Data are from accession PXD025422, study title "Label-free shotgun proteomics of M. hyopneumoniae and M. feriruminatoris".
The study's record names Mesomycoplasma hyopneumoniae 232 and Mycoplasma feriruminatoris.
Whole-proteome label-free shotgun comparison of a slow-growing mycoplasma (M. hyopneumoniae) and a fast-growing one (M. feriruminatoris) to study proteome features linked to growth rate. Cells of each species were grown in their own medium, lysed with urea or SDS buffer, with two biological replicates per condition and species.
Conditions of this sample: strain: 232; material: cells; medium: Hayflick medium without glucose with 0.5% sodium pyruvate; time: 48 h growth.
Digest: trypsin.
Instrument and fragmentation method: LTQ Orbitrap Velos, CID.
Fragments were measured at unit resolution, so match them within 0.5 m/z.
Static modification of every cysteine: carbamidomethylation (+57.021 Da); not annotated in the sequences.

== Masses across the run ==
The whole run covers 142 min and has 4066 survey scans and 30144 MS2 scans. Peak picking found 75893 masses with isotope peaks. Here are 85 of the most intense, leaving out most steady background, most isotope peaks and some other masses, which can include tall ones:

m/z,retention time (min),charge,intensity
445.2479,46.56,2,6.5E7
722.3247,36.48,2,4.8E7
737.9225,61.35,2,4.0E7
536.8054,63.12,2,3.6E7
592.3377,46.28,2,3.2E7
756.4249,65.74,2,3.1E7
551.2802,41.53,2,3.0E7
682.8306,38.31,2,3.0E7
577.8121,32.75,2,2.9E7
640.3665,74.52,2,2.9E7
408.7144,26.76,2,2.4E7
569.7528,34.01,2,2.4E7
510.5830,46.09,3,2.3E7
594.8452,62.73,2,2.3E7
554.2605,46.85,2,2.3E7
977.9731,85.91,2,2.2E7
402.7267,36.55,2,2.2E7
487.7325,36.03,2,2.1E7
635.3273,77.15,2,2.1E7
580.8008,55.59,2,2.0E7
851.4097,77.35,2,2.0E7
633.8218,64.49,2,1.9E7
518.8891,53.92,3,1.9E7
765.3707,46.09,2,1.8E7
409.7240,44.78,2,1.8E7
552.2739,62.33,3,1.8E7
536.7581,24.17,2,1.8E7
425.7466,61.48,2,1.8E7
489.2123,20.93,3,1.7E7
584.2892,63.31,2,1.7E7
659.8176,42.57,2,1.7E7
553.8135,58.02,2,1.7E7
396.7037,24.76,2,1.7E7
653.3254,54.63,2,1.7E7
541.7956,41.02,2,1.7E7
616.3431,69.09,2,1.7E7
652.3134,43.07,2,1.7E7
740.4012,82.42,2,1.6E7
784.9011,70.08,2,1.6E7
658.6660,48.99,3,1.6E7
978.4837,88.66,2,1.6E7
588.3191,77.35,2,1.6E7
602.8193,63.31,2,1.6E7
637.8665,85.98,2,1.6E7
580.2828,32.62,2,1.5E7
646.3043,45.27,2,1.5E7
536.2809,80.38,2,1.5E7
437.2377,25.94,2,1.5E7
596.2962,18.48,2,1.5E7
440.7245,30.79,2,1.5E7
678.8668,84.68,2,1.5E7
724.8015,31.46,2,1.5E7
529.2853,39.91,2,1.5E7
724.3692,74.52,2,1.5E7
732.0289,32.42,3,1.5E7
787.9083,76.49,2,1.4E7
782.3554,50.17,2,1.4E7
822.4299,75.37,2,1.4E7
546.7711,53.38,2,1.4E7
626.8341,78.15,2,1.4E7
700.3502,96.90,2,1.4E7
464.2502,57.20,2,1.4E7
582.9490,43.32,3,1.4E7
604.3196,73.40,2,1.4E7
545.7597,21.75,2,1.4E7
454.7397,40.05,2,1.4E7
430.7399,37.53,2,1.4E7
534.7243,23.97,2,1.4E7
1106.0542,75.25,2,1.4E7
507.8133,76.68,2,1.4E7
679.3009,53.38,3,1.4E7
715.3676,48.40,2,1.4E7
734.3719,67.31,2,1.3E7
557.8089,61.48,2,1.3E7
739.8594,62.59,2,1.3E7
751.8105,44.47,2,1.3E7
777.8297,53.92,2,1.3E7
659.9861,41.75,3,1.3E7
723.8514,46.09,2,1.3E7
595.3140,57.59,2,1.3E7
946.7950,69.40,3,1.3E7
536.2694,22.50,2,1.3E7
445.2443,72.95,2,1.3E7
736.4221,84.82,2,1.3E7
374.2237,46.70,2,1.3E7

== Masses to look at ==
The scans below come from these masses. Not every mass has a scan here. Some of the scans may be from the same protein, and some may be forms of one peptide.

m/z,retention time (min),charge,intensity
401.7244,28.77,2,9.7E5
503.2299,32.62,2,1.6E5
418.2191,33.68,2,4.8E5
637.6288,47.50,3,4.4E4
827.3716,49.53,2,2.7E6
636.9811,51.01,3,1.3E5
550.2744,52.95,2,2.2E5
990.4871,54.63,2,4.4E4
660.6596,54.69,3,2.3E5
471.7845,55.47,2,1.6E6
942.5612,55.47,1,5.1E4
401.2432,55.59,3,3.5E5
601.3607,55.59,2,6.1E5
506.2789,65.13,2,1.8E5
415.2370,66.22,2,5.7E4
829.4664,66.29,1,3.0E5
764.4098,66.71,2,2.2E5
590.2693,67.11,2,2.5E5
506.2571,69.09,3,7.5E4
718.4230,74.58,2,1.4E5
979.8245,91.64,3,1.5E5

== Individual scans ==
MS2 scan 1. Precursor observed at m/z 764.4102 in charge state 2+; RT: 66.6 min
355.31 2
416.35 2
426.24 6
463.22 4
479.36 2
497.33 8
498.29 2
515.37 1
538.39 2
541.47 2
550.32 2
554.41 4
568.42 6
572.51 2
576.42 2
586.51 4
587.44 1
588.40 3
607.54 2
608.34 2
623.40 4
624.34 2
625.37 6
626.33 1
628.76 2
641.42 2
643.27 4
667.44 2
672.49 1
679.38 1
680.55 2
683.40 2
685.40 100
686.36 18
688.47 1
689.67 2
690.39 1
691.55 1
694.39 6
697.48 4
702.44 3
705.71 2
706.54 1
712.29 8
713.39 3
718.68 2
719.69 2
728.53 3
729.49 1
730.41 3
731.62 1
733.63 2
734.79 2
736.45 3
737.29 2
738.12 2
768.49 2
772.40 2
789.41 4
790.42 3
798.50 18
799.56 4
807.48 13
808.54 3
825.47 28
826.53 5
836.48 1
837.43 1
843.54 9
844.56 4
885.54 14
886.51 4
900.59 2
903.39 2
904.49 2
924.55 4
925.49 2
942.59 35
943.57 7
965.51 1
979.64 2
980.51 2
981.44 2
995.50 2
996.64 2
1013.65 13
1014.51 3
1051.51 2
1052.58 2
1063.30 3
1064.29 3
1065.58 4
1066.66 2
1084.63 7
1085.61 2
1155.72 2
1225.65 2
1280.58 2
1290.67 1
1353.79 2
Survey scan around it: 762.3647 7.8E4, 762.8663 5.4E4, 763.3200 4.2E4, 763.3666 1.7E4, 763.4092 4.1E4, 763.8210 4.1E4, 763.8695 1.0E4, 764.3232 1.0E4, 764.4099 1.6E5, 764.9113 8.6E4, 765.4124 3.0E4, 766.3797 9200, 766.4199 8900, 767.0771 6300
Annotated peaks:
mz,ion
588.40,y(5)
685.40,y(6)
798.50,y(7)
885.54,y(8)
942.59,y(9)
1013.65,y(10)
586.51,b(7)
730.41,b(9)
843.54,b(10)
924.55,y(9)-H2O
995.50,y(10)-H2O
355.31,b(4)-H2O
426.24,b(5)-H2O
497.33,b(6)-H2O
568.42,b(7)-H2O
625.37,b(8)-H2O
712.29,b(9)-H2O
825.47,b(10)-H2O
979.64,b(12)-H2O
702.44,a(9)
498.29,b(6)-H2O isotope
587.44,b(7) isotope
626.33,b(8)-H2O isotope
686.36,y(6) isotope
713.39,b(9)-H2O isotope
799.56,y(7) isotope
826.53,b(10)-H2O isotope
844.56,b(10) isotope
886.51,y(8) isotope
943.57,y(9) isotope
1014.51,y(10) isotope
Top candidate: ASITAAAGSLPGDLQR - firm

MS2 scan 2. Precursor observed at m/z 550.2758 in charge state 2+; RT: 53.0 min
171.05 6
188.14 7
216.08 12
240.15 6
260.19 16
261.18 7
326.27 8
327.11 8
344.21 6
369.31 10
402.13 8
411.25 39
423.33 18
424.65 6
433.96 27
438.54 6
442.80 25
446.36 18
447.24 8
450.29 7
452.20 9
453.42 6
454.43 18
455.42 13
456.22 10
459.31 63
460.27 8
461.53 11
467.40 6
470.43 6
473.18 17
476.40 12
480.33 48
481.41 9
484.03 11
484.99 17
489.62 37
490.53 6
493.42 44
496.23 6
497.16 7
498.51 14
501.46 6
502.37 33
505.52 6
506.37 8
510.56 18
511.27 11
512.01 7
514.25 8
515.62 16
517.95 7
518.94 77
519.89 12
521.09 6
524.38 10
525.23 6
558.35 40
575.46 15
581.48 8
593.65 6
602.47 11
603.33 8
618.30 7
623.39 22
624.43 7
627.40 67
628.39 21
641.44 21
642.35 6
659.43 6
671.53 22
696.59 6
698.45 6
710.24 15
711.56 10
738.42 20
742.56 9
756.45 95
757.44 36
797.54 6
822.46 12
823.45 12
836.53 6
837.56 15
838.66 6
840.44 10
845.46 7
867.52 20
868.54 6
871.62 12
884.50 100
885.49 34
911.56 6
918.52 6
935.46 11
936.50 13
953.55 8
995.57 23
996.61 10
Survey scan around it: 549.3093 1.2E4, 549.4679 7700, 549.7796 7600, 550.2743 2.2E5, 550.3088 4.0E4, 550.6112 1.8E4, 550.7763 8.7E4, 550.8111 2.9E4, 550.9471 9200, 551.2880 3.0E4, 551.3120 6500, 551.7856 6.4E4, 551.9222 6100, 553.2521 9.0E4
Annotated peaks:
mz,ion
260.19,y(2)
423.33,y(3)
480.33,y(4)
627.40,y(5)
756.45,y(6)
884.50,y(7)
442.80,y(7)++
493.42,y(8)++
216.08,b(2)
344.21,b(3)
473.18,b(4)
840.44,b(7)
953.55,b(8)
738.42,y(6)-H2O
326.27,b(3)-H2O
822.46,b(7)-H2O
823.45,b(7)-NH3
935.46,b(8)-H2O
936.50,b(8)-NH3
188.14,a(2)
481.41,y(4) isotope
628.39,y(5) isotope
757.44,y(6) isotope
885.49,y(7) isotope
Top candidate: NTQEFGYIK - firm

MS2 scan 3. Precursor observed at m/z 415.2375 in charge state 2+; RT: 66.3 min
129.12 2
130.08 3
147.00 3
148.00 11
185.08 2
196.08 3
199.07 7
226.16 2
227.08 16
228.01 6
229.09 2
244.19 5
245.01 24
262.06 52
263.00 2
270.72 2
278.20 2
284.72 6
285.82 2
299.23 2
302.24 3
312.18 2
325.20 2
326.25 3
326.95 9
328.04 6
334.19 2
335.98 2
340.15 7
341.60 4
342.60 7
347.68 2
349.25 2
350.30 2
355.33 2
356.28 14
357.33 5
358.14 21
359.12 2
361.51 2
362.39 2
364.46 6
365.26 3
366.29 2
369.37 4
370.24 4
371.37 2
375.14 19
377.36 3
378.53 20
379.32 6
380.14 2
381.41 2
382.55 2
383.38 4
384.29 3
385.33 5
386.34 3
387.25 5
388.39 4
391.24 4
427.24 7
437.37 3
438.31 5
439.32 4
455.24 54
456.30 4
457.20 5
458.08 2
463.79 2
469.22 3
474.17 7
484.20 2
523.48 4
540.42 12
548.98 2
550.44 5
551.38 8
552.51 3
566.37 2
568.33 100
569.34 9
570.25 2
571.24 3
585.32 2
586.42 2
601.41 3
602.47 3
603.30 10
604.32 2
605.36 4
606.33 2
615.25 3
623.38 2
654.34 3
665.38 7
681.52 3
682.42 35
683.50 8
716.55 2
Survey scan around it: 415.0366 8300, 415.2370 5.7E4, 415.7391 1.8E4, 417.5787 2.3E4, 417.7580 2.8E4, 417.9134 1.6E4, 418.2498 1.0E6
Annotated peaks:
mz,ion
148.00,y(1)
262.06,y(2)
375.14,y(3)
474.17,y(4)
603.30,y(5)
227.08,b(2)
356.28,b(3)
455.24,b(4)
568.33,b(5)
682.42,b(6)
245.01,y(2)-NH3
358.14,y(3)-NH3
457.20,y(4)-NH3
665.38,b(6)-NH3
357.33,b(3) isotope
359.12,y(3)-NH3 isotope
569.34,b(5) isotope
604.32,y(5) isotope
683.50,b(6) isotope
Top candidate: ILEVINE - firm

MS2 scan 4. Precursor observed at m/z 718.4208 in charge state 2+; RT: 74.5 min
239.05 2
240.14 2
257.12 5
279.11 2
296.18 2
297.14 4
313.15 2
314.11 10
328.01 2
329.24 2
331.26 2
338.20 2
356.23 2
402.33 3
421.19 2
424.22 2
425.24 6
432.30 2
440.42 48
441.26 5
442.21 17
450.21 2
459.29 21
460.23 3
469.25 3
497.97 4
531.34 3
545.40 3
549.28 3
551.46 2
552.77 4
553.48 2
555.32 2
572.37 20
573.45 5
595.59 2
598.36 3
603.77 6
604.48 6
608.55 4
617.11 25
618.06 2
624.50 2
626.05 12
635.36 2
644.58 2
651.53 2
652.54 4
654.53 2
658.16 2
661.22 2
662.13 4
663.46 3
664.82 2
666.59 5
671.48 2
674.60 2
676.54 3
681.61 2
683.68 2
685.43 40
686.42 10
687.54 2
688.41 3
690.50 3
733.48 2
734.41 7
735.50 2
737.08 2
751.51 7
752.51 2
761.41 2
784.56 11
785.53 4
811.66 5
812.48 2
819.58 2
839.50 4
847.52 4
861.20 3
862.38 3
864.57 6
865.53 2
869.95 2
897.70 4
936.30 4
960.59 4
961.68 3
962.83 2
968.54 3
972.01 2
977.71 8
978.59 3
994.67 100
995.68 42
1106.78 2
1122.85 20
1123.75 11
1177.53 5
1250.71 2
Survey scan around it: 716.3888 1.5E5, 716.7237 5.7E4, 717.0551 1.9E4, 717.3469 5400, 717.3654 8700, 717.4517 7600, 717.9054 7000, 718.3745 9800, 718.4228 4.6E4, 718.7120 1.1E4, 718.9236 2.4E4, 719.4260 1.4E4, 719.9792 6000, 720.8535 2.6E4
Annotated peaks:
mz,ion
402.33,y(4)
459.29,y(5)
572.37,y(6)
685.43,y(7)
784.56,y(8)
897.70,y(9)
994.67,y(10)
1122.85,y(11)
626.05,y(12)++
314.11,b(3)
442.21,b(4)
751.51,b(7)
864.57,b(8)
555.32,y(6)-NH3
297.14,b(3)-NH3
424.22,b(4)-H2O
425.24,b(4)-NH3
733.48,b(7)-H2O
734.41,b(7)-NH3
847.52,b(8)-NH3
960.59,b(9)-NH3
977.71,b(9) or y(10)-NH3
460.23,y(5) isotope
573.45,y(6) isotope
686.42,y(7) isotope
735.50,b(7)-NH3 isotope
752.51,b(7) isotope
785.53,y(8) isotope
865.53,b(8) isotope
961.68,b(9)-NH3 isotope
995.68,y(10) isotope
1123.75,y(11) isotope
Top candidate: NAQQPLVIIGGGIR - firm

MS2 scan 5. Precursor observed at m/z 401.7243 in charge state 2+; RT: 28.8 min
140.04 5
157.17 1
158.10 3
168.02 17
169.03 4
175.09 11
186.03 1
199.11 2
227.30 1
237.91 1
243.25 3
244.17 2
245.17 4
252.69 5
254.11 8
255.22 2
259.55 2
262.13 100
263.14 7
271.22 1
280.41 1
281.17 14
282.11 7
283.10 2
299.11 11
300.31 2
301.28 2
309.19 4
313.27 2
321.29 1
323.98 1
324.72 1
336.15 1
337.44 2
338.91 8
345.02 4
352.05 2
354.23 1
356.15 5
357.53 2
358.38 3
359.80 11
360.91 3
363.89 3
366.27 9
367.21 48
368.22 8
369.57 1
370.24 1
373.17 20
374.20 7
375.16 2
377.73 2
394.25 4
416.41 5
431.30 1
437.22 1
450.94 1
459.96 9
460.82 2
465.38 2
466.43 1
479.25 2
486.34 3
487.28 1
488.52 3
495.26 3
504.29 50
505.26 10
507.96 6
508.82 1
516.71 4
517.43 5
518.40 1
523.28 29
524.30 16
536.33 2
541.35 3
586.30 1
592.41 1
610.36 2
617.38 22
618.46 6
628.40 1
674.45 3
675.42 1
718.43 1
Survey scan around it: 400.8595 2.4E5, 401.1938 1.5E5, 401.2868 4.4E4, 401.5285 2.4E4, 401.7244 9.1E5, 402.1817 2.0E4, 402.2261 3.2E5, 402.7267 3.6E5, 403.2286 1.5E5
Annotated peaks:
mz,ion
175.09,y(1)
262.13,y(2)
504.29,y(4)
617.38,y(5)
309.19,y(5)++
674.45,y(6)
299.11,b(3)
541.35,b(5)
245.17,y(2)-NH3
373.17,y(3)-H2O
486.34,y(4)-H2O
168.02,b(2)-H2O
281.17,b(3)-H2O
394.25,b(4)-H2O
523.28,b(5)-H2O
505.26,y(4) isotope
618.46,y(5) isotope
675.42,y(6) isotope
Top candidate: QGIIESR - fair

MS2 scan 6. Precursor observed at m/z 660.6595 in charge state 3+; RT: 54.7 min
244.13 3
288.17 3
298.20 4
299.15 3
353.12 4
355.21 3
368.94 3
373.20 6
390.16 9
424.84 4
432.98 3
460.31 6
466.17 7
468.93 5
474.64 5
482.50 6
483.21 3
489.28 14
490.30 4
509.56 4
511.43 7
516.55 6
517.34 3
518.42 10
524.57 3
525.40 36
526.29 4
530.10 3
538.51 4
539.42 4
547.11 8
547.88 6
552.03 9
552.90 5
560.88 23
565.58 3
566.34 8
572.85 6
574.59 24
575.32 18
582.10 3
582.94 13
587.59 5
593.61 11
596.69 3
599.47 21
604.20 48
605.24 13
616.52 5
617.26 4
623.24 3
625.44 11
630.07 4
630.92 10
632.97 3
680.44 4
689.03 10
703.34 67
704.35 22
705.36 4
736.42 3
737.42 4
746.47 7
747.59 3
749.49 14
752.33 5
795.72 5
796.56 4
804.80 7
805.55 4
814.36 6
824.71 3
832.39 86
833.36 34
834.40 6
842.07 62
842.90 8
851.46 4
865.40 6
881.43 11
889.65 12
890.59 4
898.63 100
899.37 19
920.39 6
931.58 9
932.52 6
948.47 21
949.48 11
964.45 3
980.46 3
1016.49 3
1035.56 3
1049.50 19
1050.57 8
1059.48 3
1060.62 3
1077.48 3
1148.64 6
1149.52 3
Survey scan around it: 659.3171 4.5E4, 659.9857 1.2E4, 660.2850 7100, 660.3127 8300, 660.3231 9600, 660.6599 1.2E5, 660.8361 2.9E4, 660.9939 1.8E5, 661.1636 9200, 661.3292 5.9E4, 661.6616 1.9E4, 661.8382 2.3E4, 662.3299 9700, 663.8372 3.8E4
Annotated peaks:
mz,ion
390.16,y(3)
489.28,y(4)
604.20,y(5)
703.34,y(6)
832.39,y(7)
931.58,y(8)
749.49,y(13)++
842.07,y(15)++
898.63,y(16)++
599.47,y(16)+++
298.20,b(3)
355.21,b(4)
483.21,b(5)
920.39,b(9)
1049.50,b(10)
525.40,b(10)++
1148.64,b(11)
574.59,b(11)++
689.03,b(13)++
373.20,y(3)-NH3
814.36,y(7)-H2O
889.65,y(16)-H2O++
490.30,y(4) isotope
605.24,y(5) isotope
704.35,y(6) isotope
833.36,y(7) isotope
932.52,y(8) isotope
1050.57,b(10) isotope
1149.52,b(11) isotope
Top candidate: ALLGQHQGDEVEVDVNEK - firm

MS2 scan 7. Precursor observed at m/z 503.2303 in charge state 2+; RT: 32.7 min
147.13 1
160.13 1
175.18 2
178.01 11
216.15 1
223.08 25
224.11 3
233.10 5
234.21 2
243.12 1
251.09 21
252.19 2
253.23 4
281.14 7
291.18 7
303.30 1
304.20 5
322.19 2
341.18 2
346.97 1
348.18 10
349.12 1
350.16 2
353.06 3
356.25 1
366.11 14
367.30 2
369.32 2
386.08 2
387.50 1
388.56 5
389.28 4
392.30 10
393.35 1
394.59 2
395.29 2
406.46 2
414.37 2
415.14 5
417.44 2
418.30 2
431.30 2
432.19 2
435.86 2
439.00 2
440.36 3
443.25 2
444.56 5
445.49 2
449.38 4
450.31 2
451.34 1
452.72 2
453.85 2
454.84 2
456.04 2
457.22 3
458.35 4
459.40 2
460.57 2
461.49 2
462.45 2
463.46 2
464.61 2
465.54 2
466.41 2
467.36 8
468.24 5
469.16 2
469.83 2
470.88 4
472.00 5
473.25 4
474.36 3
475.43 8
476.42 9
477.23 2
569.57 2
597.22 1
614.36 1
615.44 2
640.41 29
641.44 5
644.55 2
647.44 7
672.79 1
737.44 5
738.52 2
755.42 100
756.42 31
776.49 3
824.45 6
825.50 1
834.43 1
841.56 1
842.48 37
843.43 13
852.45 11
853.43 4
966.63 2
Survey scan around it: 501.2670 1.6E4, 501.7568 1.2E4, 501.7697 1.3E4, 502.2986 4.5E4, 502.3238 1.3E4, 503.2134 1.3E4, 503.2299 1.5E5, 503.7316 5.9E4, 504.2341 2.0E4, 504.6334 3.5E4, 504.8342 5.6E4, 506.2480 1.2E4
Annotated peaks:
mz,ion
291.18,y(3)
392.30,y(4)
640.41,y(6)
755.42,y(7)
842.48,y(8)
251.09,b(2)
366.11,b(3)
737.44,y(7)-H2O
824.45,y(8)-H2O
233.10,b(2)-H2O
348.18,b(3)-H2O
223.08,a(2)
367.30,b(3) isotope
393.35,y(4) isotope
641.44,y(6) isotope
738.52,y(7)-H2O isotope
756.42,y(7) isotope
825.50,y(8)-H2O isotope
843.43,y(8) isotope
Top candidate: YSDFTTGSK - firm

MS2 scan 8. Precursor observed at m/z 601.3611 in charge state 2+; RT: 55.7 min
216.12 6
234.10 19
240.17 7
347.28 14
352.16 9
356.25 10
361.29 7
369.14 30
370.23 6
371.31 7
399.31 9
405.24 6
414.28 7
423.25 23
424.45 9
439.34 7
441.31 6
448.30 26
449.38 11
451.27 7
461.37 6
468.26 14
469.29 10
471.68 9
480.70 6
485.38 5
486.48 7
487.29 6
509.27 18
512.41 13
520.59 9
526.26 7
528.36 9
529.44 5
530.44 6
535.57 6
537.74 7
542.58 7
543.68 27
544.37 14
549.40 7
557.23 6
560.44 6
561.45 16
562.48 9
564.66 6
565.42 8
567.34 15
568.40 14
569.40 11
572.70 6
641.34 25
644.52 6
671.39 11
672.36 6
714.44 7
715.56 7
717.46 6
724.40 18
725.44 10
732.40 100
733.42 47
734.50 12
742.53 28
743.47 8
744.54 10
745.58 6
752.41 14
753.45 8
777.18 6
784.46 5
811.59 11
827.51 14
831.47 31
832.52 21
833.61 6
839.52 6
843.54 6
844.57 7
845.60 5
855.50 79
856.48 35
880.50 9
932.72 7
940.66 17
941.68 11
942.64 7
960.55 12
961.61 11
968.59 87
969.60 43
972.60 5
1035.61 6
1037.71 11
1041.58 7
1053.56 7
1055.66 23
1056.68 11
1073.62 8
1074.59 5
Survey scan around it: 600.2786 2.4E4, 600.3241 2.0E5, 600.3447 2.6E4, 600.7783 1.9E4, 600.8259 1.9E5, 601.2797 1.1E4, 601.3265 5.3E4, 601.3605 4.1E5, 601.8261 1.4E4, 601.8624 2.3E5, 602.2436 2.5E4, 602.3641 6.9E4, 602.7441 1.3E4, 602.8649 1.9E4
Annotated peaks:
mz,ion
234.10,y(2)
347.28,y(3)
561.45,y(5)
399.31,b(3)
512.41,b(4)
641.34,b(5)
742.53,b(6)
855.50,b(7)
968.59,b(8)
1055.66,b(9)
216.12,y(2)-H2O
544.37,y(5)-NH3
724.40,b(6)-H2O
1037.71,b(9)-H2O
371.31,a(3)
714.44,a(6)
827.51,a(7)
743.47,b(6) isotope
856.48,b(7) isotope
969.60,b(8) isotope
1056.68,b(9) isotope
Top candidate: IRELETIISK - firm

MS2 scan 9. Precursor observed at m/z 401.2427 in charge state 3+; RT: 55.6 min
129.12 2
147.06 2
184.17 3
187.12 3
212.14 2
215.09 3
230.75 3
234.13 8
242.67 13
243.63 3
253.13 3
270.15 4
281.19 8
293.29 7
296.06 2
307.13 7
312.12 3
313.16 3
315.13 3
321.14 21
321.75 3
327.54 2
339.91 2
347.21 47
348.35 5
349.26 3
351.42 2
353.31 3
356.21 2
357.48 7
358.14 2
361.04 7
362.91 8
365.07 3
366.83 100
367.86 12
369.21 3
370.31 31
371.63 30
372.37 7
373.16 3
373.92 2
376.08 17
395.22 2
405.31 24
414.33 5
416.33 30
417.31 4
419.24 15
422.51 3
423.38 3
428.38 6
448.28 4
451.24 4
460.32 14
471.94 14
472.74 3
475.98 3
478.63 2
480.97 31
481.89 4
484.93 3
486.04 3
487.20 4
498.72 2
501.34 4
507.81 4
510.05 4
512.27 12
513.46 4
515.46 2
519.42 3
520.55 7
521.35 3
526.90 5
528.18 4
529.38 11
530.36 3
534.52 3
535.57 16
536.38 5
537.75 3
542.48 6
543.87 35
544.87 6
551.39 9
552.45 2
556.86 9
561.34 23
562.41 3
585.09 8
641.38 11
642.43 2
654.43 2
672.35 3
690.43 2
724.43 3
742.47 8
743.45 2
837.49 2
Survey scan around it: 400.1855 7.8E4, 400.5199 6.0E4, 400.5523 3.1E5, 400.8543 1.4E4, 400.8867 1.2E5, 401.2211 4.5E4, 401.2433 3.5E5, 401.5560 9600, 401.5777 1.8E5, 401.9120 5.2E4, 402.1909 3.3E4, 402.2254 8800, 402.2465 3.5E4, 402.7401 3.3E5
Same neutral mass as scan 8, at another charge and at about the same time. The peaks in common include scan 8's b(4), b(5), b(6), y(2), y(3) and y(5).
Annotated peaks:
mz,ion
147.06,y(1)
234.13,y(2)
347.21,y(3)
460.32,y(4)
561.34,y(5)
690.43,y(6)
270.15,b(2)
512.27,b(4)
641.38,b(5)
321.14,b(5)++
742.47,b(6)
371.63,b(6)++
362.91,b(6)-H2O++
419.24,b(7)-H2O++
513.46,b(4) isotope
562.41,y(5) isotope
642.43,b(5) isotope
743.45,b(6) isotope
Top candidate: IRELETIISK - firm

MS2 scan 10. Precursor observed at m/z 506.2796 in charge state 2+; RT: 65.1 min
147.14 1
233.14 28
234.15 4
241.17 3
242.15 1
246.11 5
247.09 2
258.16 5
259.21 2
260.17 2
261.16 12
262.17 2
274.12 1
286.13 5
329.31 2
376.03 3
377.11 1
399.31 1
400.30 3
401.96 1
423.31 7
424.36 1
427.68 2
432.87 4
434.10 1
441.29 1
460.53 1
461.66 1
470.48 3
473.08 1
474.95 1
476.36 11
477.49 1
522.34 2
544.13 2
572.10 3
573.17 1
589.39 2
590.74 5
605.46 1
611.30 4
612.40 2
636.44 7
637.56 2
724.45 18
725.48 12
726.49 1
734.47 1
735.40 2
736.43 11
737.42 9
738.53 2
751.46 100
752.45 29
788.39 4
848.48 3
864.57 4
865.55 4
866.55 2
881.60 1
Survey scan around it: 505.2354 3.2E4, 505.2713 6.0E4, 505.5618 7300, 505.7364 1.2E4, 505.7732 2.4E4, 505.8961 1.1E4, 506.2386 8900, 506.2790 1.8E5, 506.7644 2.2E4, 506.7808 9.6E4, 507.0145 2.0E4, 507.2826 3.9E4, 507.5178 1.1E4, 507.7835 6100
Annotated peaks:
mz,ion
260.17,y(2)
423.31,y(3)
522.34,y(4)
636.44,y(5)
751.46,y(6)
864.57,y(7)
432.87,y(7)++
261.16,b(2)
589.39,b(5)
752.45,b(6)
735.40,b(6)-NH3
848.48,b(7)-NH3
233.14,a(2)
724.45,a(6)
424.36,y(3) isotope
637.56,y(5) isotope
Top candidate: FIDNVYLK - firm

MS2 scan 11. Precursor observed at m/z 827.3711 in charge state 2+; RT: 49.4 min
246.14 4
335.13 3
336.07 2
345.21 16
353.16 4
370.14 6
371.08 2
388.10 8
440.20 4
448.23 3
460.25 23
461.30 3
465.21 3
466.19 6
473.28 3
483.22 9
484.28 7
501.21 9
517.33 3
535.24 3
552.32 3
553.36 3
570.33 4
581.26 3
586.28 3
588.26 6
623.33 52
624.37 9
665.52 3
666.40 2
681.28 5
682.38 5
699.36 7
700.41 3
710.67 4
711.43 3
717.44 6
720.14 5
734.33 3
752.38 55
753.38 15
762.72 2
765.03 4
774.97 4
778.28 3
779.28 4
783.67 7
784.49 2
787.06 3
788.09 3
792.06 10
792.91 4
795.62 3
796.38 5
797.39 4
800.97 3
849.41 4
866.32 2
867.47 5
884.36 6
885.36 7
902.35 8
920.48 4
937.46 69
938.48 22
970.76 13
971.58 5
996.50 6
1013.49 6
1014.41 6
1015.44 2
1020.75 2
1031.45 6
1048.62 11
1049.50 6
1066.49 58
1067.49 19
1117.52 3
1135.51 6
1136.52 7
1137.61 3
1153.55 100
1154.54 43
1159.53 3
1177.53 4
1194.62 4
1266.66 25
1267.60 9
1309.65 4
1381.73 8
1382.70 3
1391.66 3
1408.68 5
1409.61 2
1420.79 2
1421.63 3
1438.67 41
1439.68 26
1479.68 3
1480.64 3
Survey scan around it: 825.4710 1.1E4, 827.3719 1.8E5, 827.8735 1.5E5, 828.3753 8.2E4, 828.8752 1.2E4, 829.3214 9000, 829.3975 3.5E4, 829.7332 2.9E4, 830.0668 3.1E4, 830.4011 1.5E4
Annotated peaks:
mz,ion
246.14,y(2)
345.21,y(3)
460.25,y(4)
623.33,y(5)
752.38,y(6)
937.46,y(8)
1066.49,y(9)
1153.55,y(10)
1266.66,y(11)
1381.73,y(12)
1438.67,y(13)
388.10,b(4)
501.21,b(5)
588.26,b(6)
717.44,b(7)
902.35,b(9)
1031.45,b(10)
1194.62,b(11)
1309.65,b(12)
1408.68,b(13)
1479.68,b(14)
734.33,y(6)-H2O
920.48,y(8)-NH3
1135.51,y(10)-H2O
1136.52,y(10)-NH3
1421.63,y(13)-NH3
370.14,b(4)-H2O
483.22,b(5)-H2O
570.33,b(6)-H2O
699.36,b(7)-H2O
884.36,b(9)-H2O
885.36,b(9)-NH3
1013.49,b(10)-H2O
1177.53,b(11)-NH3
1391.66,b(13)-NH3
473.28,a(5)
461.30,y(4) isotope
624.37,y(5) isotope
753.38,y(6) isotope
938.48,y(8) isotope
1067.49,y(9) isotope
1137.61,y(10)-NH3 isotope
1154.54,y(10) isotope
1267.60,y(11) isotope
1382.70,y(12) isotope
1409.61,b(13) isotope
1439.68,y(13) isotope
1480.64,b(14) isotope
Top candidate: SQGDLSENAEYDVAR - firm

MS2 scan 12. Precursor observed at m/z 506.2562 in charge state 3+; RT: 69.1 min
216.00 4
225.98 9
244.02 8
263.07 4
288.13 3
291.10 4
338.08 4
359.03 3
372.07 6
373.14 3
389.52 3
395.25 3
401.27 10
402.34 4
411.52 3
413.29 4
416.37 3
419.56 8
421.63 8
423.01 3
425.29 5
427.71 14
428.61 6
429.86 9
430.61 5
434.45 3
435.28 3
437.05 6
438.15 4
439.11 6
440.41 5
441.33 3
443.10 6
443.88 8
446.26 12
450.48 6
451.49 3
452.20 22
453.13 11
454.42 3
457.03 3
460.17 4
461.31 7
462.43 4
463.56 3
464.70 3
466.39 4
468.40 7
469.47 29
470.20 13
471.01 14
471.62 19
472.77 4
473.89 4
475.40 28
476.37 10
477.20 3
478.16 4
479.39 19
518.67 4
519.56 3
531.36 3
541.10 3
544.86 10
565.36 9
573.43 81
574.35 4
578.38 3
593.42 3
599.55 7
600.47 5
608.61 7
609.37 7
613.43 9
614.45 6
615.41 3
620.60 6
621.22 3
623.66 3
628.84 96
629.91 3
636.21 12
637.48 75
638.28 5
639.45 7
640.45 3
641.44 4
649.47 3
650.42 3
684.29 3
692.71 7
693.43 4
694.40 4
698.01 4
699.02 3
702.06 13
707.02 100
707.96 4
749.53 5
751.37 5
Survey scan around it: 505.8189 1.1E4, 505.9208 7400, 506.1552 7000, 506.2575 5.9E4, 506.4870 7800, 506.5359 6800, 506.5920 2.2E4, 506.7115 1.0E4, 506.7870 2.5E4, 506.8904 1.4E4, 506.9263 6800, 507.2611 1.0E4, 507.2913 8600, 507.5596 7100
Annotated peaks:
mz,ion
395.25,y(3)
452.20,y(4)
565.36,y(5)
636.21,y(6)
479.39,y(9)++
544.86,y(10)++
573.43,y(11)++
637.48,y(12)++
702.06,y(13)++
244.02,b(2)
372.07,b(3)
225.98,b(2)-H2O
Top candidate: NEQGMAHLALGFTK - firm

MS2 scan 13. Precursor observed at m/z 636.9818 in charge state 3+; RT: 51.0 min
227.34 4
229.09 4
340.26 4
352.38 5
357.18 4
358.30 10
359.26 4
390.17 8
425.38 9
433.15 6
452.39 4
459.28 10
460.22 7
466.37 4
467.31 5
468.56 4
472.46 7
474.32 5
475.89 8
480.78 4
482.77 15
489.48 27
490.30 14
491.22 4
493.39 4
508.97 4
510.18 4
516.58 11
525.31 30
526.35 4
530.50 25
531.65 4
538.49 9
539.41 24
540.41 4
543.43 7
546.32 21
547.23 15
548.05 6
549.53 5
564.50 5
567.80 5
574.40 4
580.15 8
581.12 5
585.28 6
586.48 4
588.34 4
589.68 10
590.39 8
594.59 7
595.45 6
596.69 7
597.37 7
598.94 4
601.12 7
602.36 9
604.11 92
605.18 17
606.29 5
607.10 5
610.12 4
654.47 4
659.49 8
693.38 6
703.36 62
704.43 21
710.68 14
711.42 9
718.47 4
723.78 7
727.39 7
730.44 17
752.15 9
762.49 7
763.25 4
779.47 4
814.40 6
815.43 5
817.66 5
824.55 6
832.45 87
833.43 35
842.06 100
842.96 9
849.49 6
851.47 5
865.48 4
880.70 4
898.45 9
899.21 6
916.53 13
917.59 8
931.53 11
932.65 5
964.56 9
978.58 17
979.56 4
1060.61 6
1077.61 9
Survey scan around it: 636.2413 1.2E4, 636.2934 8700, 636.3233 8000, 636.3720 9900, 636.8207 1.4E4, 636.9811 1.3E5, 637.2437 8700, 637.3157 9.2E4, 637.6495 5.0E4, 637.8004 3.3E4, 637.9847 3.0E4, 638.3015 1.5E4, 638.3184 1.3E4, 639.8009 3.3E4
Compared with scan 6, this peptide measures about 71.03 Da lighter. The peaks in common include scan 6's y(3), y(4), y(6), y(7), y(8), y(15)++ and y(16)++. Shifted by that mass, divided by the ion's charge: that scan's b(3) to 227.34 (b(2) here), b(9) to 849.49 (b(8) here), b(10) to 978.58 (b(9) here), b(11) to 1077.61 (b(10) here), b(11)++ to 539.41 (b(10)++ here).
Annotated peaks:
mz,ion
390.17,y(3)
489.48,y(4)
703.36,y(6)
832.45,y(7)
931.53,y(8)
842.06,y(15)++
898.45,y(16)++
227.34,b(2)
849.49,b(8)
425.38,b(8)++
978.58,b(9)
1077.61,b(10)
539.41,b(10)++
659.49,b(6)-H2O
604.11,b(11)++ or y(5)
704.43,y(6) isotope
833.43,y(7) isotope
932.65,y(8) isotope
979.56,b(9) isotope
Top candidate: LLGQHQGDEVEVDVNEK - firm

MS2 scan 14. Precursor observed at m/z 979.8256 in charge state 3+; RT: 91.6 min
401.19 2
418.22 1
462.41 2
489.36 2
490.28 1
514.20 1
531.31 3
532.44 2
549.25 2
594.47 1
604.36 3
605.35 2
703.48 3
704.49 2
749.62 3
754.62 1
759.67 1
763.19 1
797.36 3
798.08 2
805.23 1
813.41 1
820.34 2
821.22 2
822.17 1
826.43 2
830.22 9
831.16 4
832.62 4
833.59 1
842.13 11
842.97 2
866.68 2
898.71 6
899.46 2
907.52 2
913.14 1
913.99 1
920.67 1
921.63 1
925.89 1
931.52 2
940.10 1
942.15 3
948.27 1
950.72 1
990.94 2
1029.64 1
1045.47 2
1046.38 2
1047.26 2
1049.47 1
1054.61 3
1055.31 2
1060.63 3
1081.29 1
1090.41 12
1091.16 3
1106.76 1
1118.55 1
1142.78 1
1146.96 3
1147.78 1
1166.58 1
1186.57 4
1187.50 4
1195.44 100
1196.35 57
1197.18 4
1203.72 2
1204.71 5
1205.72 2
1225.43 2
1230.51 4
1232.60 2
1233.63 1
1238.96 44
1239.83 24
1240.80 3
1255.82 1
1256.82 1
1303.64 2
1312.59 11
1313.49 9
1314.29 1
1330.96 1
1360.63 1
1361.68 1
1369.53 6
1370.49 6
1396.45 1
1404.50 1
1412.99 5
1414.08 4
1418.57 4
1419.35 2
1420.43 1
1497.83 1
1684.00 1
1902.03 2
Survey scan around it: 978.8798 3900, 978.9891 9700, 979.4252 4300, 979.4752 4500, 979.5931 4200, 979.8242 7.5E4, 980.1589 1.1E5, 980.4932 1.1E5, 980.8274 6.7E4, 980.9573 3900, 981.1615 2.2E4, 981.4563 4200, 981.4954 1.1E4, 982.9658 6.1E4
Against scan 6, this peptide measures about 957.50 Da heavier. The peaks in common include scan 6's y(5), y(13)++, y(15)++ and y(16)++. Shifted by that mass: scan 6's b(4) to 1312.59 (b(13) here).
Annotated peaks:
mz,ion
604.36,y(5)
1060.63,y(9)
749.62,y(13)++
842.13,y(15)++
898.71,y(16)++
990.94,y(18)++
1054.61,y(19)++
1090.41,y(20)++
1146.96,y(21)++
1195.44,y(22)++
1238.96,y(23)++
1369.53,y(25)++
942.15,y(26)+++
830.22,b(8)
1312.59,b(13)
831.16,b(8) isotope
1313.49,b(13) isotope
Top candidate: ISNFSPIAQALLGQHQGDEVEVDVNEK - firm

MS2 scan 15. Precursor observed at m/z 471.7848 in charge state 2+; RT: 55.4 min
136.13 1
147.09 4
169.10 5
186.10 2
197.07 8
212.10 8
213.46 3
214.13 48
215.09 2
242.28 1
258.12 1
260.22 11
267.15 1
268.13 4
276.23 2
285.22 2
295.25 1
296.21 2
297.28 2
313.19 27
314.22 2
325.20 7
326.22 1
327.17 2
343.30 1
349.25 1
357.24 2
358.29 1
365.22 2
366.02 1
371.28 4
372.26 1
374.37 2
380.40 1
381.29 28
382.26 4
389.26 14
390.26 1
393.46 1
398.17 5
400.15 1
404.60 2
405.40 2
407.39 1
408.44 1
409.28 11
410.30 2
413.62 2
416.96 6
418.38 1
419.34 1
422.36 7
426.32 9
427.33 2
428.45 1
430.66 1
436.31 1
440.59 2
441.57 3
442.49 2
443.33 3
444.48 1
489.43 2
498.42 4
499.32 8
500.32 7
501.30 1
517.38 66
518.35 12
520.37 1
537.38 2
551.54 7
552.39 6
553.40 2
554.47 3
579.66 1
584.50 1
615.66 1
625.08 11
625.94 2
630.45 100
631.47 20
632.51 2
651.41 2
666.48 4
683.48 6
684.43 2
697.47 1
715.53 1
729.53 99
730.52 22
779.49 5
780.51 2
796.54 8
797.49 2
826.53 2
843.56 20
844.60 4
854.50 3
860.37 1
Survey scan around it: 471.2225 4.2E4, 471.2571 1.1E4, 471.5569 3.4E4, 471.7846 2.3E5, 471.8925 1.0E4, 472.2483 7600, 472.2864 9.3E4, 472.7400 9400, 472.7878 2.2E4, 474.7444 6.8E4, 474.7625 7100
Annotated peaks:
mz,ion
147.09,y(1)
260.22,y(2)
389.26,y(3)
517.38,y(4)
630.45,y(5)
729.53,y(6)
843.56,y(7)
422.36,y(7)++
214.13,b(2)
313.19,b(3)
426.32,b(4)
554.47,b(5)
683.48,b(6)
796.54,b(7)
371.28,y(3)-H2O
499.32,y(4)-H2O
826.53,y(7)-NH3
197.07,b(2)-NH3
409.28,b(4)-NH3
537.38,b(5)-NH3
666.48,b(6)-NH3
779.49,b(7)-NH3
186.10,a(2)
285.22,a(3)
390.26,y(3) isotope
410.30,b(4)-NH3 isotope
427.33,b(4) isotope
518.35,y(4) isotope
631.47,y(5) isotope
684.43,b(6) isotope
730.52,y(6) isotope
780.51,b(7)-NH3 isotope
797.49,b(7) isotope
844.60,y(7) isotope
Top candidate: VNVIQEIK - firm

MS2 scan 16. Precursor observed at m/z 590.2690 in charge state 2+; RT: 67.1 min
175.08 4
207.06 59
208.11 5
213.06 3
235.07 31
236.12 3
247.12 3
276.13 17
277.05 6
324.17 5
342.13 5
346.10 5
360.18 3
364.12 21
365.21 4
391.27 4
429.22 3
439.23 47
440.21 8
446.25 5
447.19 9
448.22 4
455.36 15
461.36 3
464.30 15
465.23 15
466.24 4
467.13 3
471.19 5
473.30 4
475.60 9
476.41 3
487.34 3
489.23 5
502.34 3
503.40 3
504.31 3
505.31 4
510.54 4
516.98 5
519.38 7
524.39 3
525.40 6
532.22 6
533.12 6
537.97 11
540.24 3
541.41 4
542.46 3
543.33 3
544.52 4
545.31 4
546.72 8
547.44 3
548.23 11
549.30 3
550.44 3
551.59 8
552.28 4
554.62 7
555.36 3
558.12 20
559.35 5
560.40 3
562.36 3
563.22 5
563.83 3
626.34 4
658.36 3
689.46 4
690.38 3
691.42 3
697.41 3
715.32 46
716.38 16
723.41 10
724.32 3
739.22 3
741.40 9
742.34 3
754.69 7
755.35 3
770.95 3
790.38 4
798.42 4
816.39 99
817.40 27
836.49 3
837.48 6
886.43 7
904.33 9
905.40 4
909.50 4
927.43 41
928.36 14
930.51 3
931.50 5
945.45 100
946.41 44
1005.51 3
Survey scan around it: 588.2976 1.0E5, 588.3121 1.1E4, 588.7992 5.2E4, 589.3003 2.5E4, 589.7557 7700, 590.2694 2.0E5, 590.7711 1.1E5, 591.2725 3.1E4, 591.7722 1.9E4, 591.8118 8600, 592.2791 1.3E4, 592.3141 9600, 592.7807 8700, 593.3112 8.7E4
Annotated peaks:
mz,ion
175.08,y(1)
276.13,y(2)
439.23,y(3)
715.32,y(5)
816.39,y(6)
945.45,y(7)
235.07,b(2)
364.12,b(3)
465.23,b(4)
741.40,b(6)
904.33,b(7)
1005.51,b(8)
697.41,y(5)-H2O
798.42,y(6)-H2O
464.30,y(7)-H2O++
537.97,y(8)-H2O++
346.10,b(3)-H2O
447.19,b(4)-H2O
723.41,b(6)-H2O
886.43,b(7)-H2O
207.06,a(2)
365.21,b(3) isotope
440.21,y(3) isotope
448.22,b(4)-H2O isotope
466.24,b(4) isotope
716.38,y(5) isotope
724.32,b(6)-H2O isotope
742.34,b(6) isotope
817.40,y(6) isotope
905.40,b(7) isotope
946.41,y(7) isotope
Top candidate: SFETEFYTR - firm

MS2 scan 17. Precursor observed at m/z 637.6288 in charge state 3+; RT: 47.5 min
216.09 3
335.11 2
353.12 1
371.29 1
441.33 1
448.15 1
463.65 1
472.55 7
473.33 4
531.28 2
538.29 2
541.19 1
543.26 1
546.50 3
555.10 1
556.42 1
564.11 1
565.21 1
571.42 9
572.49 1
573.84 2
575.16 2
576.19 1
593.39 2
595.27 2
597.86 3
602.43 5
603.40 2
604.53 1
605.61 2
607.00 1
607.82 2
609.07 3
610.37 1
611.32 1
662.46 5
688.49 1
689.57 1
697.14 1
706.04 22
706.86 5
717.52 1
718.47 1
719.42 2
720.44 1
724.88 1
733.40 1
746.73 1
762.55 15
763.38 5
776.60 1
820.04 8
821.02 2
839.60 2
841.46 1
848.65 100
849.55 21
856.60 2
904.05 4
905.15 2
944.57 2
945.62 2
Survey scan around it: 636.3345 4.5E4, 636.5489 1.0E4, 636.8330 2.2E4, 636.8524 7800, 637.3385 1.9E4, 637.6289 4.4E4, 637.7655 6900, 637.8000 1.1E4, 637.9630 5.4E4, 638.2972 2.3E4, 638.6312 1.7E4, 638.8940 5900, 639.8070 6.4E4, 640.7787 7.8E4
Annotated peaks:
mz,ion
602.43,y(5)
662.46,y(11)++
706.04,y(12)++
762.55,y(13)++
820.04,y(14)++
848.65,y(15)++
216.09,b(2)
839.60,y(15)-H2O++
571.42,b(6)-NH3
572.49,b(6)-NH3 isotope
603.40,y(5) isotope
Top candidate: SQGDLSENAEYDVAREK - good

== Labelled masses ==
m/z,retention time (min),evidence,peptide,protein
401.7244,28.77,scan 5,QGIIESR (uncertain),"greA, if the peptide is right"
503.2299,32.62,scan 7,YSDFTTGSK,iolD
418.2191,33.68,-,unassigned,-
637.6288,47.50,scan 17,SQGDLSENAEYDVAREK,greA
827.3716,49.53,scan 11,SQGDLSENAEYDVAR,greA
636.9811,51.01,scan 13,LLGQHQGDEVEVDVNEK,greA
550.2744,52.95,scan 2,NTQEFGYIK,iolD
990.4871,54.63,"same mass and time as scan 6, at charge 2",ALLGQHQGDEVEVDVNEK,greA
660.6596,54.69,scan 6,ALLGQHQGDEVEVDVNEK,greA
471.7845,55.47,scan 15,VNVIQEIK,greA
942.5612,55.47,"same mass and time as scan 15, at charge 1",VNVIQEIK,greA
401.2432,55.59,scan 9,IRELETIISK,greA
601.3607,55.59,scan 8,IRELETIISK,greA
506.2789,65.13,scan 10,FIDNVYLK,iolD
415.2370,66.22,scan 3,ILEVINE,greA
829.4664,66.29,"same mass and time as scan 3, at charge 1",ILEVINE,greA
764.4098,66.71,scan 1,ASITAAAGSLPGDLQR,iolD
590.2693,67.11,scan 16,SFETEFYTR,iolD
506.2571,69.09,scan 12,NEQGMAHLALGFTK,iolD
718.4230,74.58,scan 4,NAQQPLVIIGGGIR,iolD
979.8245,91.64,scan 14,ISNFSPIAQALLGQHQGDEVEVDVNEK,greA

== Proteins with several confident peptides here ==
- Scans 1, 2, 4, 7, 10, 12 and 16: 7 peptides of Myo-inositol catabolism (iolD, Q601Q2, Mesomycoplasma hyopneumoniae). These scans cover residues 16-23, 65-78, 229-242, 307-315, 359-367, 445-460 and 548-556 of its 656 residues.
- Scans 3, 6, 8, 9, 11, 13, 14, 15 and 17: 8 peptides of Transcription elongation factor GreA (greA, Q5ZZL8, Mesomycoplasma hyopneumoniae). These scans cover residues 32-39, 43-59, 67-76, 123-149 and 154-160 of its 160 residues. Scan 5 may belong here too.